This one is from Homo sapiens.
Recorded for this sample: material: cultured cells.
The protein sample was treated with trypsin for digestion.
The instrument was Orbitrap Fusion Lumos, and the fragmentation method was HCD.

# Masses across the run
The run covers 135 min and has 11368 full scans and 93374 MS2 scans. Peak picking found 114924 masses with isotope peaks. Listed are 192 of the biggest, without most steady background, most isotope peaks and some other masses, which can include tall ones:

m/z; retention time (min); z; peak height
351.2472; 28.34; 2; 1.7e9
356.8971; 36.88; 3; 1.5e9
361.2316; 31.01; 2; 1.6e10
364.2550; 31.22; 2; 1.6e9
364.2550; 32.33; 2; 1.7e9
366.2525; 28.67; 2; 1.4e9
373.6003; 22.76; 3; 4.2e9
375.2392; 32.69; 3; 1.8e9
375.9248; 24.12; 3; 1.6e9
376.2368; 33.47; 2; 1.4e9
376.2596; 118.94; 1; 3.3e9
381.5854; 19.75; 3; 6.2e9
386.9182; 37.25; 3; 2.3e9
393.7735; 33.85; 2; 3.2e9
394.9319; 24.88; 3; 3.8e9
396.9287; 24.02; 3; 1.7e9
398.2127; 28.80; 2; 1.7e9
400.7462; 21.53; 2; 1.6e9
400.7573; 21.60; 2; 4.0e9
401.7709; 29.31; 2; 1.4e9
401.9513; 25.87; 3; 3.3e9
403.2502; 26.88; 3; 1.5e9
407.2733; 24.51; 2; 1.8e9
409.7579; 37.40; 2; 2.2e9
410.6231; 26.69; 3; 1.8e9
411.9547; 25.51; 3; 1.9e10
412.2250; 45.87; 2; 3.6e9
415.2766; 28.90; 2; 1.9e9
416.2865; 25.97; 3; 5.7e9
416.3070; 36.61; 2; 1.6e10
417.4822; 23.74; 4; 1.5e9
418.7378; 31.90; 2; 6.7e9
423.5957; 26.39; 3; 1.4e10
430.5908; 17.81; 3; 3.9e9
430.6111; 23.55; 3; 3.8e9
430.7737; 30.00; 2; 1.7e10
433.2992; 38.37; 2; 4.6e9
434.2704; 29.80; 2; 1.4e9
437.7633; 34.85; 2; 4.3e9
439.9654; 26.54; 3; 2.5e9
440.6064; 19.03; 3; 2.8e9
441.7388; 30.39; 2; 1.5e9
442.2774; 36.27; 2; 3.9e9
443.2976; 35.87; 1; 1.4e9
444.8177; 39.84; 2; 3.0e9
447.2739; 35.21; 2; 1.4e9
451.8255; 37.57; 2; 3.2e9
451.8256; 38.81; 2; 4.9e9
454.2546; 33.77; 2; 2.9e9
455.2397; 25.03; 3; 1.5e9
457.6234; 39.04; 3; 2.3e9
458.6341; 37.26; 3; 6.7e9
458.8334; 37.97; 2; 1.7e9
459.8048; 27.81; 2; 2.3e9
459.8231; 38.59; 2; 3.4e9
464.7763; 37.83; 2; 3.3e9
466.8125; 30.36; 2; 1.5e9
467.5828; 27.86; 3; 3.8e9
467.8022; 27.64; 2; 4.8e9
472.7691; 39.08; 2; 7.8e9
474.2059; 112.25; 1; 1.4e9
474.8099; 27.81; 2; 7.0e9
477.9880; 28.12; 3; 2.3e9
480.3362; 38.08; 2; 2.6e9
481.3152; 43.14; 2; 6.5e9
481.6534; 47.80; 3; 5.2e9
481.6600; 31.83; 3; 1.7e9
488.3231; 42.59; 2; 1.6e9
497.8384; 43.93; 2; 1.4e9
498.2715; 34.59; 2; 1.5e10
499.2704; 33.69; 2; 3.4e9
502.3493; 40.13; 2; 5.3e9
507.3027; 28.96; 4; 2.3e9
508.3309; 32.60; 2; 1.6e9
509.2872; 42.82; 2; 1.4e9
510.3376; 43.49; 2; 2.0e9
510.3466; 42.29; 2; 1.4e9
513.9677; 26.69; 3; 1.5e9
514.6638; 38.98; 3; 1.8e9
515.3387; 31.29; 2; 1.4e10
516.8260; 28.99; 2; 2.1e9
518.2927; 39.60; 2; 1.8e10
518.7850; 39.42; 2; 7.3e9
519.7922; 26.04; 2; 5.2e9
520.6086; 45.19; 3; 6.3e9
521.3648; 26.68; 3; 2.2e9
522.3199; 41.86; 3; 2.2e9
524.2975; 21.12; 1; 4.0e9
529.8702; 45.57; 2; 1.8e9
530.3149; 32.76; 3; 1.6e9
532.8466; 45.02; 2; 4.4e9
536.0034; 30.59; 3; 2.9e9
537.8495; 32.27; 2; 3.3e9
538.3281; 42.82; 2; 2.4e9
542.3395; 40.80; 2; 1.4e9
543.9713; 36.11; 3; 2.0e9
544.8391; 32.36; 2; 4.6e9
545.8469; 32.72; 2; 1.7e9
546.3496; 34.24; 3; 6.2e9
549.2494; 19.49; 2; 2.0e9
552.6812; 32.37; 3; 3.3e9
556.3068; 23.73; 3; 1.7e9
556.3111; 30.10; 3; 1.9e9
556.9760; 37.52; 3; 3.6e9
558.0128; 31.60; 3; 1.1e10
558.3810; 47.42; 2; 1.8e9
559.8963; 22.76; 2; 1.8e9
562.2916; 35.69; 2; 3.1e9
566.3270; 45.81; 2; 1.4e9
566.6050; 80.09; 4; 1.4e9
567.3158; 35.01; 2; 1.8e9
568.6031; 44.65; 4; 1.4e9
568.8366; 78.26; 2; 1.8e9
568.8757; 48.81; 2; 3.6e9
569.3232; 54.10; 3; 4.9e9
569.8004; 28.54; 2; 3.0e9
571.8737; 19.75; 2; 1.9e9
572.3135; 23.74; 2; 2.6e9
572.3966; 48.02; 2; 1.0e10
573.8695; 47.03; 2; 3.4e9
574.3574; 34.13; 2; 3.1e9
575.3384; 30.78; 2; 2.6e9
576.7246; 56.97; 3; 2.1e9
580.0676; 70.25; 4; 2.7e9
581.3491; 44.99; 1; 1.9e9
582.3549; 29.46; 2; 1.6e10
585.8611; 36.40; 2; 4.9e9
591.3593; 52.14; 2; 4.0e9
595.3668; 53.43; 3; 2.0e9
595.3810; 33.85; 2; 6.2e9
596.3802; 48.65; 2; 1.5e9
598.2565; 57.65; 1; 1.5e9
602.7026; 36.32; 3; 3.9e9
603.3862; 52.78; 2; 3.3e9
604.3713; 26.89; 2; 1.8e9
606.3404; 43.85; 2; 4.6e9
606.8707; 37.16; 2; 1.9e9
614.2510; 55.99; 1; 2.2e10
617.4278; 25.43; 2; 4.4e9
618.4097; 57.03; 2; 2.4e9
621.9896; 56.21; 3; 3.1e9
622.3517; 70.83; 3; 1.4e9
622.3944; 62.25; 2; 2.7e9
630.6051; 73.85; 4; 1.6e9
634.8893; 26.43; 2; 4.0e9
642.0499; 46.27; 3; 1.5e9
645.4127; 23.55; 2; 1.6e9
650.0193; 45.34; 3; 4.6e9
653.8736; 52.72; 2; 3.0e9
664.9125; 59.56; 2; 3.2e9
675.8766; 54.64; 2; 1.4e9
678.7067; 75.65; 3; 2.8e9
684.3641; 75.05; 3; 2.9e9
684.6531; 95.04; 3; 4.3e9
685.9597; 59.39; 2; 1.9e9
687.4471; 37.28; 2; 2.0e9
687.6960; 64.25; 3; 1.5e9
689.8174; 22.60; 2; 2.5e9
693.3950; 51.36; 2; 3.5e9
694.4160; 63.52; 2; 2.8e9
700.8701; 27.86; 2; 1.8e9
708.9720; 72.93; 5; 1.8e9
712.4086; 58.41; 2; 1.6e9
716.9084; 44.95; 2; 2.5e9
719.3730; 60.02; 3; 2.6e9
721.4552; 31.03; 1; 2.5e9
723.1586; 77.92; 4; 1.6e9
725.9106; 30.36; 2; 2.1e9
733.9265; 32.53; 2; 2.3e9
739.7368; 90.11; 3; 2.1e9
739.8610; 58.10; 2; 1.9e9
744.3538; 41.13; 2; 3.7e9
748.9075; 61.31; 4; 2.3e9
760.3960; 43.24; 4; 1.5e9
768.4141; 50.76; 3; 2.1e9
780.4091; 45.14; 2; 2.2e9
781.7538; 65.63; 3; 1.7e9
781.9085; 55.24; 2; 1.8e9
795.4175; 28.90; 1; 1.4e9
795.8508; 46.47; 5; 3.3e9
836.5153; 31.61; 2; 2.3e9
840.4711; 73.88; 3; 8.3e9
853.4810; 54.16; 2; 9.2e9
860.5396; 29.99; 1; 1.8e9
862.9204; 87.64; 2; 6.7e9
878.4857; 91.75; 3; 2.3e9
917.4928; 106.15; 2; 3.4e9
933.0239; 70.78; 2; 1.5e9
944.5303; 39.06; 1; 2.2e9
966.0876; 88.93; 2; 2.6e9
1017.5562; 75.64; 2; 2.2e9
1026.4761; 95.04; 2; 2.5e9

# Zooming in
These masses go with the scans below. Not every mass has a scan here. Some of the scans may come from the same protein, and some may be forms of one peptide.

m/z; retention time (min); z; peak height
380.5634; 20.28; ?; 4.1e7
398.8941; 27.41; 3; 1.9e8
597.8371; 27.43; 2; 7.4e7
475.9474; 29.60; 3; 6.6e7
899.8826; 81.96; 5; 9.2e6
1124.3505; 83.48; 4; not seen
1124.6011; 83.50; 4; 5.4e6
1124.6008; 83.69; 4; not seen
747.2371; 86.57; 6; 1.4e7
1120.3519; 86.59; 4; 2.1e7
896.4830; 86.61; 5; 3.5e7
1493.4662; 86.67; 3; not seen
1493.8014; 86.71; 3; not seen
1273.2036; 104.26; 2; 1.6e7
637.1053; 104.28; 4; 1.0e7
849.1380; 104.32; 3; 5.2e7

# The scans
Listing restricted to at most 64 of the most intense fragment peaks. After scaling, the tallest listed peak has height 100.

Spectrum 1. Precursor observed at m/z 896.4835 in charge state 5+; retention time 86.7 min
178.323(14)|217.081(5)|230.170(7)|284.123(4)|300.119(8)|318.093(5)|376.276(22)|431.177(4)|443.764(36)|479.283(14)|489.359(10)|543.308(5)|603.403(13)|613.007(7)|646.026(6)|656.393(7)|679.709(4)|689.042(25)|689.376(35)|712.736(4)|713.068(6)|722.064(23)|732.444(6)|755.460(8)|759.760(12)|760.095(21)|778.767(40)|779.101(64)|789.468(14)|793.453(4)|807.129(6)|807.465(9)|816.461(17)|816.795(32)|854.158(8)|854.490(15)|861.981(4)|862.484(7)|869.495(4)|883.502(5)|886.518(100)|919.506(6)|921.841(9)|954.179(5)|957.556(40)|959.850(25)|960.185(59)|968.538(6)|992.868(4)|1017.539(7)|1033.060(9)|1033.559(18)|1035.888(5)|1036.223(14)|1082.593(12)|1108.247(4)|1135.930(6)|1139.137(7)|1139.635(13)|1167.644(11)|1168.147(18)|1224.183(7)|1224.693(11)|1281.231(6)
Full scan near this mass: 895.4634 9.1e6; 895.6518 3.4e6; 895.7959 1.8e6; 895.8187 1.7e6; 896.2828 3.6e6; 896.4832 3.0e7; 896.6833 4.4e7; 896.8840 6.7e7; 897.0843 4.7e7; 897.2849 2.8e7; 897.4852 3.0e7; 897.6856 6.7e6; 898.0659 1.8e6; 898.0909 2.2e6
Possible peptides: {"[TMT6plex]-GQQLVMMPNK[TMT6plex]HNVEVLGILSDDVETDTVAPGENLK[TMT6plex]": "secure"}
Source protein: Eukaryotic peptide chain release factor GTP-binding subunit ERF3A (GSPT1, P15170)
Ions assigned: {"TD internal": 217.08, "cleaved tag": 230.17, "PGE internal": 284.12, "SDD internal": 318.09, "y1": 376.28, "LSDD internal": 431.18, "y6 2+": 443.76, "y7 2+": 479.28, "y2": 489.36, "b3": 543.31, "y3": 603.40, "b12 3+": 613.01, "b13 3+": 646.03, "b4": 656.39, "b14 3+": 689.04, "b14 3+ isotope": 689.38, "b15 3+": 722.06, "y4": 732.44, "b5": 755.46, "b16 3+": 759.76, "b16 3+ isotope": 760.10, "b17 3+": 778.77, "b17 3+ isotope": 779.10, "y5": 789.47, "b10 2+": 793.45, "b18 3+": 816.46, "b18 3+ isotope": 816.80, "b19 3+": 854.16, "b19 3+ isotope": 854.49, "b11 2+": 861.98, "b11 2+ isotope": 862.48, "y6-NH3": 869.50, "y7": 957.56, "b22 3+": 959.85, "b22 3+ isotope": 960.19, "b13 2+": 968.54, "b23 3+": 992.87, "b7": 1017.54, "b14 2+": 1033.06, "b14 2+ isotope": 1033.56, "b24 3+": 1035.89, "b24 3+ isotope": 1036.22, "b15 2+": 1082.59, "b16 2+": 1139.14, "b16 2+ isotope": 1139.64, "b17 2+": 1167.64, "b17 2+ isotope": 1168.15, "b18 2+": 1224.18, "b18 2+ isotope": 1224.69}

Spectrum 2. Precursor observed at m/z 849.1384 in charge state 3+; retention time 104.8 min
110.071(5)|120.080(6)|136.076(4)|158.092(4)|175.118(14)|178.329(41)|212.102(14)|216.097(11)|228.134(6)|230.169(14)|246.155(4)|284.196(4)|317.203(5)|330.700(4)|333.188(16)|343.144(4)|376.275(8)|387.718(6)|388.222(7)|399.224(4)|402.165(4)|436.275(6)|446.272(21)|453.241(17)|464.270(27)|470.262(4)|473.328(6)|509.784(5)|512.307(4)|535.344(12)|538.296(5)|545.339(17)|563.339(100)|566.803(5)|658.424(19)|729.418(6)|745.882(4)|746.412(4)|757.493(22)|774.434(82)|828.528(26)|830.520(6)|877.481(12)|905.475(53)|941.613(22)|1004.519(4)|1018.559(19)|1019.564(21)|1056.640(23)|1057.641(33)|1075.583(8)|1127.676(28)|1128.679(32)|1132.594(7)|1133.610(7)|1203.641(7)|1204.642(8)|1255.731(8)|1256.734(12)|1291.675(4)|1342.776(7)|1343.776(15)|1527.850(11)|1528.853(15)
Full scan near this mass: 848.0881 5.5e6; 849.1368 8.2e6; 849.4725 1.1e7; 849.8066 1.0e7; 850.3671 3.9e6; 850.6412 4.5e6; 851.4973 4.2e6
Possible peptides: {"[TMT6plex]-SFVPNMIGGASQADLAVLVISAR": "secure"}
Source protein: Eukaryotic peptide chain release factor GTP-binding subunit ERF3A (GSPT1, P15170) (or a close relative)
Ions assigned: {"immonium F": 120.08, "y1-NH3": 158.09, "y1": 175.12, "PN internal": 212.10, "SQ internal": 216.10, "IGG internal": 228.13, "cleaved tag": 230.17, "y2": 246.16, "LAV internal": 284.20, "b1": 317.20, "y3": 333.19, "PNM internal": 343.14, "DLAV internal": 399.22, "a2": 436.28, "y4": 446.27, "b2": 464.27, "a3": 535.34, "y5": 545.34, "b3": 563.34, "y6": 658.42, "y7": 757.49, "b5": 774.43, "y8": 828.53, "y18-H2O 2+": 877.48, "b6": 905.48, "y9": 941.61, "b7": 1018.56, "b7 isotope": 1019.56, "y10": 1056.64, "b8": 1075.58, "y11": 1127.68, "y11 isotope": 1128.68, "b9": 1132.59, "b10": 1203.64, "b10 isotope": 1204.64, "y12": 1255.73, "y12 isotope": 1256.73, "y13": 1342.78, "y16": 1527.85, "y16 isotope": 1528.85}

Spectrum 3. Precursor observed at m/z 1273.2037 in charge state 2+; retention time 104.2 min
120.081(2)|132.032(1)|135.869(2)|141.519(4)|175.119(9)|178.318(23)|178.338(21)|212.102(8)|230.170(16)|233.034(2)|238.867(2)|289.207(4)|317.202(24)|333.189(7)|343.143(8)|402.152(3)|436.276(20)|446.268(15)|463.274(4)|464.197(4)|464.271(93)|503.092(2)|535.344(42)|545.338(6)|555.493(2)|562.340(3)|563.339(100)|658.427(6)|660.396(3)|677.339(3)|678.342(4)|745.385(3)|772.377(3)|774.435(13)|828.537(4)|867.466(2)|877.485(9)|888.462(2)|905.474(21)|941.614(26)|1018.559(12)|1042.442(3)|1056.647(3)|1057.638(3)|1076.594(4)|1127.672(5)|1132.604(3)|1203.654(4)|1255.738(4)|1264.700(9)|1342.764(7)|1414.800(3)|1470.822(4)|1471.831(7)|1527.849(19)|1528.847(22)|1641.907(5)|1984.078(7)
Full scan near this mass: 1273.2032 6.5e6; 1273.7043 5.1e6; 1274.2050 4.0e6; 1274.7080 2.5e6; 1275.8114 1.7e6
The same neutral mass as scan 2, at another charge. Shared peaks include scan 2's y6, y8, y9, y10, y11, y12, y13 and y16.
Possible peptides: {"[TMT6plex]-SFVPNMIGGASQADLAVLVISAR": "secure"}
Source protein: Eukaryotic peptide chain release factor GTP-binding subunit ERF3A (GSPT1, P15170) (or a close relative)
Ions assigned: {"immonium F": 120.08, "y1": 175.12, "PN internal": 212.10, "cleaved tag": 230.17, "a1": 289.21, "b1": 317.20, "y3": 333.19, "PNM internal": 343.14, "a2": 436.28, "y4": 446.27, "b2": 464.27, "a3": 535.34, "y5": 545.34, "b3": 563.34, "y6": 658.43, "b4": 660.40, "b5": 774.44, "y8": 828.54, "y18-H2O 2+": 877.49, "b6": 905.47, "y9": 941.61, "b7": 1018.56, "y10": 1056.65, "y11": 1127.67, "b9": 1132.60, "b10": 1203.65, "y12": 1255.74, "p-NH3 2+": 1264.70, "y13": 1342.76, "y15": 1470.82, "y15 isotope": 1471.83, "y16": 1527.85, "y16 isotope": 1528.85}

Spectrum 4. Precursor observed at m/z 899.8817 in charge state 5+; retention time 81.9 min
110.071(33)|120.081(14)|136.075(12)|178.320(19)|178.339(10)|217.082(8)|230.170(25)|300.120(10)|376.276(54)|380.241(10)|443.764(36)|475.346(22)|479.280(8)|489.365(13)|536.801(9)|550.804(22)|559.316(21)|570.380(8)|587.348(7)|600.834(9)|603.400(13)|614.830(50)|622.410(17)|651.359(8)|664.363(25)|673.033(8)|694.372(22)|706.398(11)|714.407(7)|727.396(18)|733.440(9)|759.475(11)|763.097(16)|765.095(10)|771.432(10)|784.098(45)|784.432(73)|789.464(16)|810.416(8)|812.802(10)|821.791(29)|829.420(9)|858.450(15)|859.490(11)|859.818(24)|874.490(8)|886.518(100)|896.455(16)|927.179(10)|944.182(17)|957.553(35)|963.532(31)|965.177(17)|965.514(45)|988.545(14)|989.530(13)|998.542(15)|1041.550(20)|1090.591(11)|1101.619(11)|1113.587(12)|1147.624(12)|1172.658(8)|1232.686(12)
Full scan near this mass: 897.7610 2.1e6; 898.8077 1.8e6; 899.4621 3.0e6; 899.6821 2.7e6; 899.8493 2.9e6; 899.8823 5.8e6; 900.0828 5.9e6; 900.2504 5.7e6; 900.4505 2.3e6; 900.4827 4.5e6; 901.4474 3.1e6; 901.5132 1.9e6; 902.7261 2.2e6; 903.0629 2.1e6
Possible peptides: {"[TMT6plex]-GQQLVM[Oxidation]MPNK[TMT6plex]HNVEVLGILSDDVETDTVAPGENLK[TMT6plex] at M+1": "outside chance", "[TMT6plex]-GQQLVMM[Oxidation]PNK[TMT6plex]HN[Deamidated]VEVLGILSDDVETDTVAPGENLK[TMT6plex]": "outside chance", "[TMT6plex]-GQQLVMM[Oxidation]PNK[TMT6plex]HNVEVLGILSDDVETDTVAPGENLK[TMT6plex] at M+1": "outside chance", "[TMT6plex]-GQQLVMM[Oxidation]PN[Deamidated]K[TMT6plex]HNVEVLGILSDDVETDTVAPGENLK[TMT6plex]": "outside chance"}
Source protein: Eukaryotic peptide chain release factor GTP-binding subunit ERF3A (GSPT1, P15170), if the peptide is right
Ions assigned, assuming the first: {"immonium H": 110.07, "cleaved tag": 230.17, "y1": 376.28, "y6 2+": 443.76, "y7 2+": 479.28, "y2": 489.37, "y3": 603.40, "b13 3+": 651.36, "b14 3+": 694.37, "b15 3+": 727.40, "b16 3+": 765.10, "b17 3+": 784.10, "b17 3+ isotope": 784.43, "y5": 789.46, "b18 3+": 821.79, "b19 3+": 859.49, "b19 3+ isotope": 859.82, "y6": 886.52, "y7": 957.55, "b22 3+": 965.18, "b22 3+ isotope": 965.51, "b15 2+": 1090.59}

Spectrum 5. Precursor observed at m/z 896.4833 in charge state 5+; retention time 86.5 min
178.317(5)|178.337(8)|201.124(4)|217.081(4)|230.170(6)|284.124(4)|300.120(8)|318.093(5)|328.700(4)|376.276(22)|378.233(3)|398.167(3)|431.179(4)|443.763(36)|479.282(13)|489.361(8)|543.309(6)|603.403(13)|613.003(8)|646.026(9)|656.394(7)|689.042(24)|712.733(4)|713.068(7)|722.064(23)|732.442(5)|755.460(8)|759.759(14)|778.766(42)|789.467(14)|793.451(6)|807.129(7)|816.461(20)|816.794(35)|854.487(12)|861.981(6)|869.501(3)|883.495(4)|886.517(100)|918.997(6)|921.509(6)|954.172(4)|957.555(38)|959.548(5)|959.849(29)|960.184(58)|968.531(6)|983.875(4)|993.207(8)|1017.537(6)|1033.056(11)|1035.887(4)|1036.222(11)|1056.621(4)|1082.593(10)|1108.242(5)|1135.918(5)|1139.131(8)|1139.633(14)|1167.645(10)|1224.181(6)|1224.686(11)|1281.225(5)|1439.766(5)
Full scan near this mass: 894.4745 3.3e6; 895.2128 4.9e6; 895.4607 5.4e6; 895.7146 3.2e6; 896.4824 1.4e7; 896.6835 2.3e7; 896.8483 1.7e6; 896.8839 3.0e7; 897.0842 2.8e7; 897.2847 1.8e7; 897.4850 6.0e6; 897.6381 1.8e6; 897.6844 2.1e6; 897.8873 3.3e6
The same precursor as scan 1 and at about the same time. Shared peaks include scan 1's y1, y2, y3, y4, y5, y6 2+, y7 and y7 2+.
Possible peptides: {"[TMT6plex]-GQQLVMMPNK[TMT6plex]HNVEVLGILSDDVETDTVAPGENLK[TMT6plex]": "secure"}
Source protein: Eukaryotic peptide chain release factor GTP-binding subunit ERF3A (GSPT1, P15170)
Ions assigned: {"LS internal": 201.12, "TD internal": 217.08, "cleaved tag": 230.17, "PGE internal": 284.12, "SDD internal": 318.09, "y1": 376.28, "PGEN internal": 398.17, "LSDD internal": 431.18, "y6 2+": 443.76, "y7 2+": 479.28, "y2": 489.36, "b3": 543.31, "y3": 603.40, "b12 3+": 613.00, "b13 3+": 646.03, "b4": 656.39, "b14 3+": 689.04, "b15 3+": 722.06, "y4": 732.44, "b5": 755.46, "b16 3+": 759.76, "b17 3+": 778.77, "y5": 789.47, "b10 2+": 793.45, "b18 3+": 816.46, "b18 3+ isotope": 816.79, "b11 2+": 861.98, "y6-NH3": 869.50, "b12 2+": 919.00, "b21 3+": 921.51, "y7": 957.56, "b22 3+": 959.85, "b22 3+ isotope": 960.18, "b13 2+": 968.53, "b7": 1017.54, "b14 2+": 1033.06, "b24 3+": 1035.89, "b24 3+ isotope": 1036.22, "y8": 1056.62, "b15 2+": 1082.59, "b16 2+": 1139.13, "b16 2+ isotope": 1139.63, "b17 2+": 1167.65, "b18 2+": 1224.18, "b18 2+ isotope": 1224.69}

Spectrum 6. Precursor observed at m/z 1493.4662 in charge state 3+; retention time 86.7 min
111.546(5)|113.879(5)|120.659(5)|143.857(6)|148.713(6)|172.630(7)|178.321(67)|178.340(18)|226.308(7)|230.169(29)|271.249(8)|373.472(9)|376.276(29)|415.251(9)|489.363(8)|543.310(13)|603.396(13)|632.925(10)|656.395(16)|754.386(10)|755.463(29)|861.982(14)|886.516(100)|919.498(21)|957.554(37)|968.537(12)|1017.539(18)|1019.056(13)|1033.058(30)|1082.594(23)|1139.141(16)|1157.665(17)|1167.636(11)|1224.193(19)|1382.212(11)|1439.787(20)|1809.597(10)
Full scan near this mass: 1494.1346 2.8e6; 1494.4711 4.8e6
Same neutral mass as scan 5, at another charge and at about the same time. Recurring here: that scan's b15 2+, b16 2+, b17 2+, b18 2+, y1, y2, y3 and y7.
Possible peptides: {"[TMT6plex]-GQQLVMMPNK[TMT6plex]HNVEVLGILSDDVETDTVAPGENLK[TMT6plex]": "secure"}
Source protein: Eukaryotic peptide chain release factor GTP-binding subunit ERF3A (GSPT1, P15170)
Ions assigned: {"cleaved tag": 230.17, "y1": 376.28, "b2": 415.25, "y2": 489.36, "b3": 543.31, "y3": 603.40, "b4": 656.40, "b5": 755.46, "b11 2+": 861.98, "b6": 886.52, "y7": 957.55, "b13 2+": 968.54, "b7": 1017.54, "b14 2+": 1033.06, "b15 2+": 1082.59, "b16 2+": 1139.14, "y9": 1157.67, "b17 2+": 1167.64, "b18 2+": 1224.19}

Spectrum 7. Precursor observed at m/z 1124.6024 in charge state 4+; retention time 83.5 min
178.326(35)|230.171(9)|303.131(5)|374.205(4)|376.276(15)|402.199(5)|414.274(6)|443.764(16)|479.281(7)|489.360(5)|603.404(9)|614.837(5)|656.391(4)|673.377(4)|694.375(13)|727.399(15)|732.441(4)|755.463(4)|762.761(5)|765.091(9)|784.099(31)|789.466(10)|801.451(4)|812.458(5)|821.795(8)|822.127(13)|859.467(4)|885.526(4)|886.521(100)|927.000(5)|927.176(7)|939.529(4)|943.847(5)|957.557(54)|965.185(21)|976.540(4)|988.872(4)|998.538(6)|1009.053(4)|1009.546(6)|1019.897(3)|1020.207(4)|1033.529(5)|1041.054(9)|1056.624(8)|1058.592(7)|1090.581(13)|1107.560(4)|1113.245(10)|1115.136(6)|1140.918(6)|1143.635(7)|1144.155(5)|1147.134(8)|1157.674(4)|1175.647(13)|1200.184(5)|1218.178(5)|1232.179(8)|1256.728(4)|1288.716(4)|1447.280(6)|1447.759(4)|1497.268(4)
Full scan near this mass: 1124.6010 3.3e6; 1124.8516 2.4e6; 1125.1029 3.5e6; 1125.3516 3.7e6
Possible peptides: {"[TMT6plex]-GQQLVM[Oxidation]MPNK[TMT6plex]HNVEVLGILSDDVETDTVAPGENLK[TMT6plex] at M+1": "favoured", "[TMT6plex]-GQQLVMM[Oxidation]PNK[TMT6plex]HNVEVLGILSDDVETDTVAPGENLK[TMT6plex] at M+1": "outside chance"}
These differ only in where the modification sits.
Source protein: Eukaryotic peptide chain release factor GTP-binding subunit ERF3A (GSPT1, P15170)
Ions assigned, assuming the first: {"cleaved tag": 230.17, "y1": 376.28, "y6 2+": 443.76, "y7 2+": 479.28, "y2": 489.36, "y3": 603.40, "b4": 656.39, "b14 3+": 694.38, "b15 3+": 727.40, "y4": 732.44, "b5": 755.46, "b16 3+": 765.09, "b17 3+": 784.10, "y5": 789.47, "b10 2+": 801.45, "b18 3+": 821.80, "b18 3+ isotope": 822.13, "y6": 886.52, "b12 2+": 927.00, "y7": 957.56, "b22 3+": 965.19, "b13 2+": 976.54, "b7": 1033.53, "b14 2+": 1041.05, "y8": 1056.62, "b15 2+": 1090.58, "b26 3+": 1113.25, "b16 2+": 1147.13, "y9": 1157.67, "b17 2+": 1175.65, "b18 2+": 1232.18, "b19 2+": 1288.72, "b22 2+": 1447.28}

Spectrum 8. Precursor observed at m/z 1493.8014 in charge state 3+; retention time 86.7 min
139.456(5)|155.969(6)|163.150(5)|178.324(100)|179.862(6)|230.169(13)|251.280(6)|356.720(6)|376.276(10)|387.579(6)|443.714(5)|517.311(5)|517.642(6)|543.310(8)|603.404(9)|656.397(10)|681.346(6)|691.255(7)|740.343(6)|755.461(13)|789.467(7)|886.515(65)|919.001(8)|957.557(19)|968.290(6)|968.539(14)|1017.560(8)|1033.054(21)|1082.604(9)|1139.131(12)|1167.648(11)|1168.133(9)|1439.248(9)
Possible peptides: {"[TMT6plex]-GQQLVMMPNK[TMT6plex]HNVEVLGILSDDVETDTVAPGENLK[TMT6plex] at M+1": "probable"}
Source protein: Eukaryotic peptide chain release factor GTP-binding subunit ERF3A (GSPT1, P15170)
Ions assigned: {"cleaved tag": 230.17, "y1": 376.28, "b3": 543.31, "y3": 603.40, "b4": 656.40, "b5": 755.46, "y5": 789.47, "b6": 886.52, "b12 2+": 919.00, "y7": 957.56, "b13 2+": 968.54, "b7": 1017.56, "b14 2+": 1033.05, "b15 2+": 1082.60, "b16 2+": 1139.13, "b17 2+": 1167.65}

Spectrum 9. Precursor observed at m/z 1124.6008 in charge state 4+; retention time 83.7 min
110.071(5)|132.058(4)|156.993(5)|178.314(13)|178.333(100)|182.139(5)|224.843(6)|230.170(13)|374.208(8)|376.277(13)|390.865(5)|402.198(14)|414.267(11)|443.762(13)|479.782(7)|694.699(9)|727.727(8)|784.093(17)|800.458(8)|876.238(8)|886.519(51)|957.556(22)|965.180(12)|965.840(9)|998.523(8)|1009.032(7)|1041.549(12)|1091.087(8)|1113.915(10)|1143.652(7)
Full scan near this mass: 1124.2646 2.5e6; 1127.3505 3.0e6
Possible peptides: {"[TMT6plex]-GQQLVM[Oxidation]MPNK[TMT6plex]HNVEVLGILSDDVETDTVAPGENLK[TMT6plex] at M+1": "outside chance", "[TMT6plex]-GQQLVMM[Oxidation]PNK[TMT6plex]HNVEVLGILSDDVETDTVAPGENLK[TMT6plex] at M+1": "outside chance"}
These differ only in where the modification sits.
Source protein: Eukaryotic peptide chain release factor GTP-binding subunit ERF3A (GSPT1, P15170), if the peptide is right
Ions assigned, assuming the first: {"immonium H": 110.07, "cleaved tag": 230.17, "y1": 376.28, "y6 2+": 443.76, "b17 3+": 784.09, "y6": 886.52, "y7": 957.56, "b22 3+": 965.18}

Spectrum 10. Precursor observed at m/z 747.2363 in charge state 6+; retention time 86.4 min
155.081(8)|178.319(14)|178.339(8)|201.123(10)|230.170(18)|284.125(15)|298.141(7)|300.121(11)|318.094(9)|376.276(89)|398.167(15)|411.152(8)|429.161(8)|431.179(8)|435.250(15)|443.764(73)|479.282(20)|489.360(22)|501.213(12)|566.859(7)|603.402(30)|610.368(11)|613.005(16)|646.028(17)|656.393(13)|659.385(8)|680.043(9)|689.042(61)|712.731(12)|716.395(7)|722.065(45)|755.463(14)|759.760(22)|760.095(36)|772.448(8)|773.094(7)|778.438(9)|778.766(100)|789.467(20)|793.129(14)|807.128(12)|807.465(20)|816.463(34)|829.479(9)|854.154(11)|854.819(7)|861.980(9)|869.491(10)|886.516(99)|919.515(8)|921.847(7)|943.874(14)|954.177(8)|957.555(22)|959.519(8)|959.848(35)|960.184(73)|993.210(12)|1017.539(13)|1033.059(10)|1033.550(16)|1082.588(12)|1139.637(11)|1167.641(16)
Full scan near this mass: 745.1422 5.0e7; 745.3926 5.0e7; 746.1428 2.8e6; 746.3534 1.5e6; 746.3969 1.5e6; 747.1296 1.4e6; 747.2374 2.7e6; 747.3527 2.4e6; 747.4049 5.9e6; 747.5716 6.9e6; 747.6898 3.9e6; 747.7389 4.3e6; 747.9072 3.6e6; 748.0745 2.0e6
Same neutral mass as scan 6, in a different charge state and at about the same time. Shared peaks include that scan's b11 2+, b14 2+, b15 2+, b17 2+, y1, y2, y3 and y7.
Possible peptides: {"[TMT6plex]-GQQLVMMPNK[TMT6plex]HNVEVLGILSDDVETDTVAPGENLK[TMT6plex]": "secure"}
Source protein: Eukaryotic peptide chain release factor GTP-binding subunit ERF3A (GSPT1, P15170)
Ions assigned: {"PG internal": 155.08, "LS internal": 201.12, "cleaved tag": 230.17, "PGE internal": 284.13, "SDD internal": 318.09, "y1": 376.28, "PGEN internal": 398.17, "LSDD internal": 431.18, "y6-NH3 2+": 435.25, "y6 2+": 443.76, "y7 2+": 479.28, "y2": 489.36, "y3": 603.40, "b12 3+": 613.01, "b13 3+": 646.03, "b4": 656.39, "b14 3+": 689.04, "b15 3+": 722.07, "b5": 755.46, "b16 3+": 759.76, "b16 3+ isotope": 760.10, "y5-NH3": 772.45, "b17 3+": 778.77, "y5": 789.47, "b18 3+": 816.46, "b19 3+": 854.15, "b11 2+": 861.98, "y7": 957.56, "b22 3+": 959.85, "b22 3+ isotope": 960.18, "b7": 1017.54, "b14 2+": 1033.06, "b15 2+": 1082.59, "b17 2+": 1167.64}

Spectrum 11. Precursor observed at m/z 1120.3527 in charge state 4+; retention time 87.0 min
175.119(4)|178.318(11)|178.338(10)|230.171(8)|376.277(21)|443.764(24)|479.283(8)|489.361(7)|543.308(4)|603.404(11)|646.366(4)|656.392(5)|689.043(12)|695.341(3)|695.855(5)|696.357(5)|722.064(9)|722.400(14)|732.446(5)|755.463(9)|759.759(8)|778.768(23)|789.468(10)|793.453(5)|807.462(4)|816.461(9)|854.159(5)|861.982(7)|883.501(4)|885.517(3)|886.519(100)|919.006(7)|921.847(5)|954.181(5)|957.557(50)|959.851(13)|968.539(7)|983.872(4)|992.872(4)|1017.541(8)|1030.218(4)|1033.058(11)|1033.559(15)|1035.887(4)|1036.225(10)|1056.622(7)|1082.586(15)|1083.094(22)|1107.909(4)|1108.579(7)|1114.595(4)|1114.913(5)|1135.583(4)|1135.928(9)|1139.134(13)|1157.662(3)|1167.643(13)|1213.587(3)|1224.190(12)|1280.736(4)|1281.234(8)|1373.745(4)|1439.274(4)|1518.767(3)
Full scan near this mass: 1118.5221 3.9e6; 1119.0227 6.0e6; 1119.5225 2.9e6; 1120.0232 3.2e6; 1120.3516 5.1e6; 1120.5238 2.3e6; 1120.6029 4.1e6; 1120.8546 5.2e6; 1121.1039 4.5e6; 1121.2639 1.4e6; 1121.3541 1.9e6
The same neutral mass as scan 1, in a different charge state and at about the same time. The peaks in common include that scan's y1, y2, y3, y4, y5, y6 2+, y7 and y7 2+.
Possible peptides: {"[TMT6plex]-GQQLVMMPNK[TMT6plex]HNVEVLGILSDDVETDTVAPGENLK[TMT6plex]": "secure"}
Source protein: Eukaryotic peptide chain release factor GTP-binding subunit ERF3A (GSPT1, P15170)
Ions assigned: {"cleaved tag": 230.17, "y1": 376.28, "y6 2+": 443.76, "y7 2+": 479.28, "y2": 489.36, "b3": 543.31, "y3": 603.40, "b4": 656.39, "b14 3+": 689.04, "b15 3+": 722.06, "b15 3+ isotope": 722.40, "y4": 732.45, "b5": 755.46, "b16 3+": 759.76, "b17 3+": 778.77, "y5": 789.47, "b10 2+": 793.45, "b18 3+": 816.46, "b19 3+": 854.16, "b11 2+": 861.98, "b12 2+": 919.01, "y7": 957.56, "b22 3+": 959.85, "b13 2+": 968.54, "b23 3+": 992.87, "b7": 1017.54, "b14 2+": 1033.06, "b14 2+ isotope": 1033.56, "b24 3+": 1035.89, "b24 3+ isotope": 1036.23, "y8": 1056.62, "b15 2+": 1082.59, "b15 2+ isotope": 1083.09, "b26 3+": 1107.91, "b8": 1114.60, "b16 2+": 1139.13, "y9": 1157.66, "b17 2+": 1167.64, "b18 2+": 1224.19, "b19 2+": 1280.74, "b19 2+ isotope": 1281.23, "y11": 1373.75, "b22 2+": 1439.27}

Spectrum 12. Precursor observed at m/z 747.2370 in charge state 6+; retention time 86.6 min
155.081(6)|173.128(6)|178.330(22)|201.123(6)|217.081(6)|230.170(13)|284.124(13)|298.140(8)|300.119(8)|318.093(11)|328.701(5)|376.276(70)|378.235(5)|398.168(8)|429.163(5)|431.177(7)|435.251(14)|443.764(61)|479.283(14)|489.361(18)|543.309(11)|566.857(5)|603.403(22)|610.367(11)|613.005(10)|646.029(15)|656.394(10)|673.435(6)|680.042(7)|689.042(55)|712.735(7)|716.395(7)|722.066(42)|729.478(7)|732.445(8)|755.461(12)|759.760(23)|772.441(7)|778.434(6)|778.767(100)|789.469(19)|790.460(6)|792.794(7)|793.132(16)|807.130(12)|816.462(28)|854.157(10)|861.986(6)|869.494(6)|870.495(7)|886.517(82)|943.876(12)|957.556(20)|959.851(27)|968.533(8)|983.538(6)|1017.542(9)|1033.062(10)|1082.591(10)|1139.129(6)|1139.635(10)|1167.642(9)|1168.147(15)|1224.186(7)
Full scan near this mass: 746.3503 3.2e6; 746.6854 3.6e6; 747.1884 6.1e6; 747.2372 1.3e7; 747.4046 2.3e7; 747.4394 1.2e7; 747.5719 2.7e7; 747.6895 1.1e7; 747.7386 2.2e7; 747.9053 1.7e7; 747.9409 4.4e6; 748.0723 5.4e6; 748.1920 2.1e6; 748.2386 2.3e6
The same neutral mass as scan 6, at another charge and at about the same time. The peaks in common include that scan's b15 2+, b16 2+, b17 2+, b18 2+, y1, y2, y3 and y7.
Possible peptides: {"[TMT6plex]-GQQLVMMPNK[TMT6plex]HNVEVLGILSDDVETDTVAPGENLK[TMT6plex]": "secure"}
Source protein: Eukaryotic peptide chain release factor GTP-binding subunit ERF3A (GSPT1, P15170)
Ions assigned: {"PG internal": 155.08, "LS-CO internal": 173.13, "LS internal": 201.12, "TD internal": 217.08, "cleaved tag": 230.17, "PGE internal": 284.12, "SDD internal": 318.09, "y1": 376.28, "PGEN internal": 398.17, "LSDD internal": 431.18, "y6-NH3 2+": 435.25, "y6 2+": 443.76, "y7 2+": 479.28, "y2": 489.36, "b3": 543.31, "y3": 603.40, "b12 3+": 613.01, "b13 3+": 646.03, "b4": 656.39, "b14 3+": 689.04, "b15 3+": 722.07, "y4": 732.45, "b5": 755.46, "b16 3+": 759.76, "y5-NH3": 772.44, "b17 3+": 778.77, "y5": 789.47, "b18 3+": 816.46, "b19 3+": 854.16, "b11 2+": 861.99, "y6-NH3": 869.49, "y6-NH3 isotope": 870.50, "y7": 957.56, "b22 3+": 959.85, "b13 2+": 968.53, "b7": 1017.54, "b14 2+": 1033.06, "b15 2+": 1082.59, "b16 2+": 1139.13, "b16 2+ isotope": 1139.64, "b17 2+": 1167.64, "b17 2+ isotope": 1168.15, "b18 2+": 1224.19}

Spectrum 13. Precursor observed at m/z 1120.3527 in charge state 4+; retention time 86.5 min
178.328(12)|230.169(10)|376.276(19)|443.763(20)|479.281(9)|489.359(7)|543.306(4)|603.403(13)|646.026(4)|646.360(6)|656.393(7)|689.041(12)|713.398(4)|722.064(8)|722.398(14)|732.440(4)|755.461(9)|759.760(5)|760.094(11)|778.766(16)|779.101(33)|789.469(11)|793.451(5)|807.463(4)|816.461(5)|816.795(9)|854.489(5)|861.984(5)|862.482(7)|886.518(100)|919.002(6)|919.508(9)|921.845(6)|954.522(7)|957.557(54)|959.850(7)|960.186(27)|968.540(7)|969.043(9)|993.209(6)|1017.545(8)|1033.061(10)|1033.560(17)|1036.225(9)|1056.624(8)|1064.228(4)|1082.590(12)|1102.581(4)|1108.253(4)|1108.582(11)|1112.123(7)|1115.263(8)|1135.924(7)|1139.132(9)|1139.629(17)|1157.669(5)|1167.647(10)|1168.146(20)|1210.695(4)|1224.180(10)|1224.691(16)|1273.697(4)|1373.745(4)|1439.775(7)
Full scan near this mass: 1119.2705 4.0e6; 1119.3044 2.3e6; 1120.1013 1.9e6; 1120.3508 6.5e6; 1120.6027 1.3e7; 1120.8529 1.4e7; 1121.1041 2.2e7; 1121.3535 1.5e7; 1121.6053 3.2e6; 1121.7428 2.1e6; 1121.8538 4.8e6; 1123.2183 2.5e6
The same precursor as scan 11 and at about the same time. The peaks in common include that scan's y4, y5, y6 2+, y7, y7 2+, y8, y9 and y11.
Possible peptides: {"[TMT6plex]-GQQLVMMPNK[TMT6plex]HNVEVLGILSDDVETDTVAPGENLK[TMT6plex]": "secure"}
Source protein: Eukaryotic peptide chain release factor GTP-binding subunit ERF3A (GSPT1, P15170)
Ions assigned: {"cleaved tag": 230.17, "y1": 376.28, "y6 2+": 443.76, "y7 2+": 479.28, "y2": 489.36, "b3": 543.31, "y3": 603.40, "b13 3+": 646.03, "b13 3+ isotope": 646.36, "b4": 656.39, "b14 3+": 689.04, "b15 3+": 722.06, "b15 3+ isotope": 722.40, "y4": 732.44, "b5": 755.46, "b16 3+": 759.76, "b16 3+ isotope": 760.09, "b17 3+": 778.77, "b17 3+ isotope": 779.10, "y5": 789.47, "b10 2+": 793.45, "b18 3+": 816.46, "b18 3+ isotope": 816.80, "b11 2+": 861.98, "b11 2+ isotope": 862.48, "b12 2+": 919.00, "b12 2+ isotope": 919.51, "y7": 957.56, "b22 3+": 959.85, "b13 2+": 968.54, "b13 2+ isotope": 969.04, "b7": 1017.55, "b14 2+": 1033.06, "b14 2+ isotope": 1033.56, "y8": 1056.62, "b15 2+": 1082.59, "b16 2+": 1139.13, "b16 2+ isotope": 1139.63, "y9": 1157.67, "b17 2+": 1167.65, "b17 2+ isotope": 1168.15, "b18 2+": 1224.18, "b18 2+ isotope": 1224.69, "y11": 1373.75}

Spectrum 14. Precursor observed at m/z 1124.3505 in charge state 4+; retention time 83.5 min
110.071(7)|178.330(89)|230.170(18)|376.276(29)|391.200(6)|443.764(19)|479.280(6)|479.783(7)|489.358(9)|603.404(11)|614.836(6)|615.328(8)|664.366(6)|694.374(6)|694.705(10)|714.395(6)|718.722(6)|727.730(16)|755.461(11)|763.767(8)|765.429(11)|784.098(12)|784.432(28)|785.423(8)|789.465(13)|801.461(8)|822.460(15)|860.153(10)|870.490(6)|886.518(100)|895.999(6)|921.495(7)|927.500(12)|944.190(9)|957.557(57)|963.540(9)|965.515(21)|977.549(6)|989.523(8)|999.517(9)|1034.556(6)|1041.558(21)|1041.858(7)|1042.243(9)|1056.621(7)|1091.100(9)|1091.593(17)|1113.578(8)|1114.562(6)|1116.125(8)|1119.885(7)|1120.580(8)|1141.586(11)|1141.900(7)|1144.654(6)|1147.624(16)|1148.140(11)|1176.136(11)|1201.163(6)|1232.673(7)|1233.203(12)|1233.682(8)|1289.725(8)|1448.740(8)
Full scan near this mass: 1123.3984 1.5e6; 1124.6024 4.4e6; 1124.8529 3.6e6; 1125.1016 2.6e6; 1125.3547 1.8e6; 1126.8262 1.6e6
Compared with scan 11, the neutral mass is about 15.99 Da heavier. The peaks in common include scan 11's y1, y2, y3, y5, y6 2+, y7, y7 2+ and y8. Shifted by that mass, divided by the ion's charge: scan 11's b14 3+ to 694.37, b17 3+ to 784.10.
Possible peptides: {"[TMT6plex]-GQQLVM[Oxidation]MPNK[TMT6plex]HNVEVLGILSDDVETDTVAPGENLK[TMT6plex]": "uncertain", "[TMT6plex]-GQQLVMM[Oxidation]PNK[TMT6plex]HNVEVLGILSDDVETDTVAPGENLK[TMT6plex]": "outside chance"}
These differ only in where the modification sits.
Source protein: Eukaryotic peptide chain release factor GTP-binding subunit ERF3A (GSPT1, P15170)
Ions assigned, assuming the first: {"immonium H": 110.07, "cleaved tag": 230.17, "y1": 376.28, "y6 2+": 443.76, "y7 2+": 479.28, "y7 2+ isotope": 479.78, "y2": 489.36, "y3": 603.40, "b14 3+": 694.37, "b14 3+ isotope": 694.71, "b5": 755.46, "b17 3+": 784.10, "b17 3+ isotope": 784.43, "y5": 789.47, "y6": 886.52, "y7": 957.56, "y8": 1056.62}

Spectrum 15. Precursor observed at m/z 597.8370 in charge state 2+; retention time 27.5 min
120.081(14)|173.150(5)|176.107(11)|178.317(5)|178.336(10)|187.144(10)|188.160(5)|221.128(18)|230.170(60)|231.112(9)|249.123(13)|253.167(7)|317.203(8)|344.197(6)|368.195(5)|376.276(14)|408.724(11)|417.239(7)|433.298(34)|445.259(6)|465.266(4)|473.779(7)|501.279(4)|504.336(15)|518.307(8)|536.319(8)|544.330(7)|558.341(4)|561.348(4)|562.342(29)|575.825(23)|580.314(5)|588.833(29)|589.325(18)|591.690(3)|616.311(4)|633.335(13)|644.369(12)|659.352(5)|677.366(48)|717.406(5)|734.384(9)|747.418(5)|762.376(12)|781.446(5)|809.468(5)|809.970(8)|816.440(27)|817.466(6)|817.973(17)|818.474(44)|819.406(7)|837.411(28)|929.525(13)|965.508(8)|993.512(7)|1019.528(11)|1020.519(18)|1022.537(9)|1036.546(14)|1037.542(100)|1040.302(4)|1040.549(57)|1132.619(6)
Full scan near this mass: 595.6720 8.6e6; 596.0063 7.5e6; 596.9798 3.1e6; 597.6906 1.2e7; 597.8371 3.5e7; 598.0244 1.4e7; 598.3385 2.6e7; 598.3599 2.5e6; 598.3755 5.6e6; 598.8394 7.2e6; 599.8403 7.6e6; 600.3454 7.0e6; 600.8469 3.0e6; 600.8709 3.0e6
Possible peptides: {"FTLRDEGK[TMT6plex]": "secure"}
Source protein: Eukaryotic peptide chain release factor GTP-binding subunit ERF3A (GSPT1, P15170) (or a close relative)
Ions assigned: {"immonium F": 120.08, "a2": 221.13, "cleaved tag": 230.17, "b2-H2O": 231.11, "b2": 249.12, "b3-H2O": 344.20, "y1": 376.28, "y5-NH3 2+": 408.72, "y5 2+": 417.24, "y2": 433.30, "y6-NH3 2+": 465.27, "y6 2+": 473.78, "b4-NH3": 501.28, "b4": 518.31, "y3-H2O": 544.33, "y3": 562.34, "p-H2O 2+": 588.83, "p-NH3 2+": 589.33, "b5-NH3": 616.31, "b5": 633.34, "y4-H2O": 659.35, "y4": 677.37, "a6": 734.38, "b6": 762.38, "y5-NH3": 816.44, "b7": 819.41, "y6-NH3": 929.53}

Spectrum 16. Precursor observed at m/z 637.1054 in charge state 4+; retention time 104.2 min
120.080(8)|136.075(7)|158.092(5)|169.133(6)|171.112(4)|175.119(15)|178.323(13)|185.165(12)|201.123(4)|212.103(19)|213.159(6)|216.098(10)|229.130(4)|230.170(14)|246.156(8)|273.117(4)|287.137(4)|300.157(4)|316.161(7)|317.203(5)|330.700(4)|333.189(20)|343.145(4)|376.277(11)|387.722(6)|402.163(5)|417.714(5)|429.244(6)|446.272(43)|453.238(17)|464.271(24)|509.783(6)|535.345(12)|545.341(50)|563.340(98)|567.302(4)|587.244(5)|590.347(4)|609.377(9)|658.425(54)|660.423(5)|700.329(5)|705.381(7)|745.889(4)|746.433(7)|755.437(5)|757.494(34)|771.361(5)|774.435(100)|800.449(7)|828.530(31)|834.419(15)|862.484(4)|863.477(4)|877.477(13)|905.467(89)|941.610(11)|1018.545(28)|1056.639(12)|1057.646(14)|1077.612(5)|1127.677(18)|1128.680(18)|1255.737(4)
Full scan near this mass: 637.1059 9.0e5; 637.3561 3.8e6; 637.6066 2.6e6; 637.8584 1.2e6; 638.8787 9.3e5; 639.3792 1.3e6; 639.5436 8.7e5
Same neutral mass as scan 3, in a different charge state and at about the same time. Recurring here: that scan's y4, y5, y6, y8, y9, y10, y11 and y12.
Possible peptides: {"[TMT6plex]-SFVPNMIGGASQADLAVLVISAR": "secure"}
Source protein: Eukaryotic peptide chain release factor GTP-binding subunit ERF3A (GSPT1, P15170) (or a close relative)
Ions assigned: {"immonium F": 120.08, "y1-NH3": 158.09, "IG internal": 171.11, "y1": 175.12, "VL-CO internal": 185.17, "IS internal": 201.12, "PN internal": 212.10, "VL internal": 213.16, "SQ internal": 216.10, "y2-NH3": 229.13, "cleaved tag": 230.17, "y2": 246.16, "GGAS internal": 273.12, "ASQ internal": 287.14, "ADL internal": 300.16, "y3-NH3": 316.16, "b1": 317.20, "y3": 333.19, "PNM internal": 343.15, "SQAD internal": 402.16, "y4-NH3": 429.24, "y4": 446.27, "b2": 464.27, "a3": 535.35, "y5": 545.34, "b3": 563.34, "y6": 658.43, "y7": 757.49, "b5": 774.44, "y8": 828.53, "a6": 877.48, "b6": 905.47, "y9": 941.61, "y10": 1056.64, "y10 isotope": 1057.65, "y11": 1127.68, "y11 isotope": 1128.68, "y12": 1255.74}

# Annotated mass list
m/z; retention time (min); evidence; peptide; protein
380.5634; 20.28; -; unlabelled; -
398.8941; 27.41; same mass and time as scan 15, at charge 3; FTLRDEGK[TMT6plex]; GSPT1 (or a close relative)
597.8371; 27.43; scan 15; FTLRDEGK[TMT6plex]; GSPT1 (or a close relative)
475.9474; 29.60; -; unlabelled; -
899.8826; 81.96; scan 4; [TMT6plex]-GQQLVM[Oxidation]MPNK[TMT6plex]HNVEVLGILSDDVETDTVAPGENLK[TMT6plex] at M+1 (only a guess); GSPT1, if the peptide is right
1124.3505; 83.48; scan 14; [TMT6plex]-GQQLVM[Oxidation]MPNK[TMT6plex]HNVEVLGILSDDVETDTVAPGENLK[TMT6plex] (site uncertain); GSPT1
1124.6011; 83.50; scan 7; [TMT6plex]-GQQLVM[Oxidation]MPNK[TMT6plex]HNVEVLGILSDDVETDTVAPGENLK[TMT6plex] at M+1 (site uncertain); GSPT1
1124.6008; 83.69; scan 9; [TMT6plex]-GQQLVM[Oxidation]MPNK[TMT6plex]HNVEVLGILSDDVETDTVAPGENLK[TMT6plex] at M+1 (only a guess); GSPT1, if the peptide is right
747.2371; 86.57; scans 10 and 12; [TMT6plex]-GQQLVMMPNK[TMT6plex]HNVEVLGILSDDVETDTVAPGENLK[TMT6plex]; GSPT1
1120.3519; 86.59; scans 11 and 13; [TMT6plex]-GQQLVMMPNK[TMT6plex]HNVEVLGILSDDVETDTVAPGENLK[TMT6plex]; GSPT1
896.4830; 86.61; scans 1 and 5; [TMT6plex]-GQQLVMMPNK[TMT6plex]HNVEVLGILSDDVETDTVAPGENLK[TMT6plex]; GSPT1
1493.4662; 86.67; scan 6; [TMT6plex]-GQQLVMMPNK[TMT6plex]HNVEVLGILSDDVETDTVAPGENLK[TMT6plex]; GSPT1
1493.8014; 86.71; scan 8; [TMT6plex]-GQQLVMMPNK[TMT6plex]HNVEVLGILSDDVETDTVAPGENLK[TMT6plex] at M+1; GSPT1
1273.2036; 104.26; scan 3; [TMT6plex]-SFVPNMIGGASQADLAVLVISAR; GSPT1 (or a close relative)
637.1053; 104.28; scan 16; [TMT6plex]-SFVPNMIGGASQADLAVLVISAR; GSPT1 (or a close relative)
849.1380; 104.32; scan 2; [TMT6plex]-SFVPNMIGGASQADLAVLVISAR; GSPT1 (or a close relative)

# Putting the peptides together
- Scans 1, 2, 3, 5, 6, 7, 8, 10, 11, 12, 13, 14, 15 and 16: 3 peptides of Eukaryotic peptide chain release factor GTP-binding subunit ERF3A (GSPT1, P15170). These scans cover residues 164-186, 329-363 and 477-484 of its 499 residues. 2 of the peptides could also come from a close relative. Scans 4 and 9 may belong here too.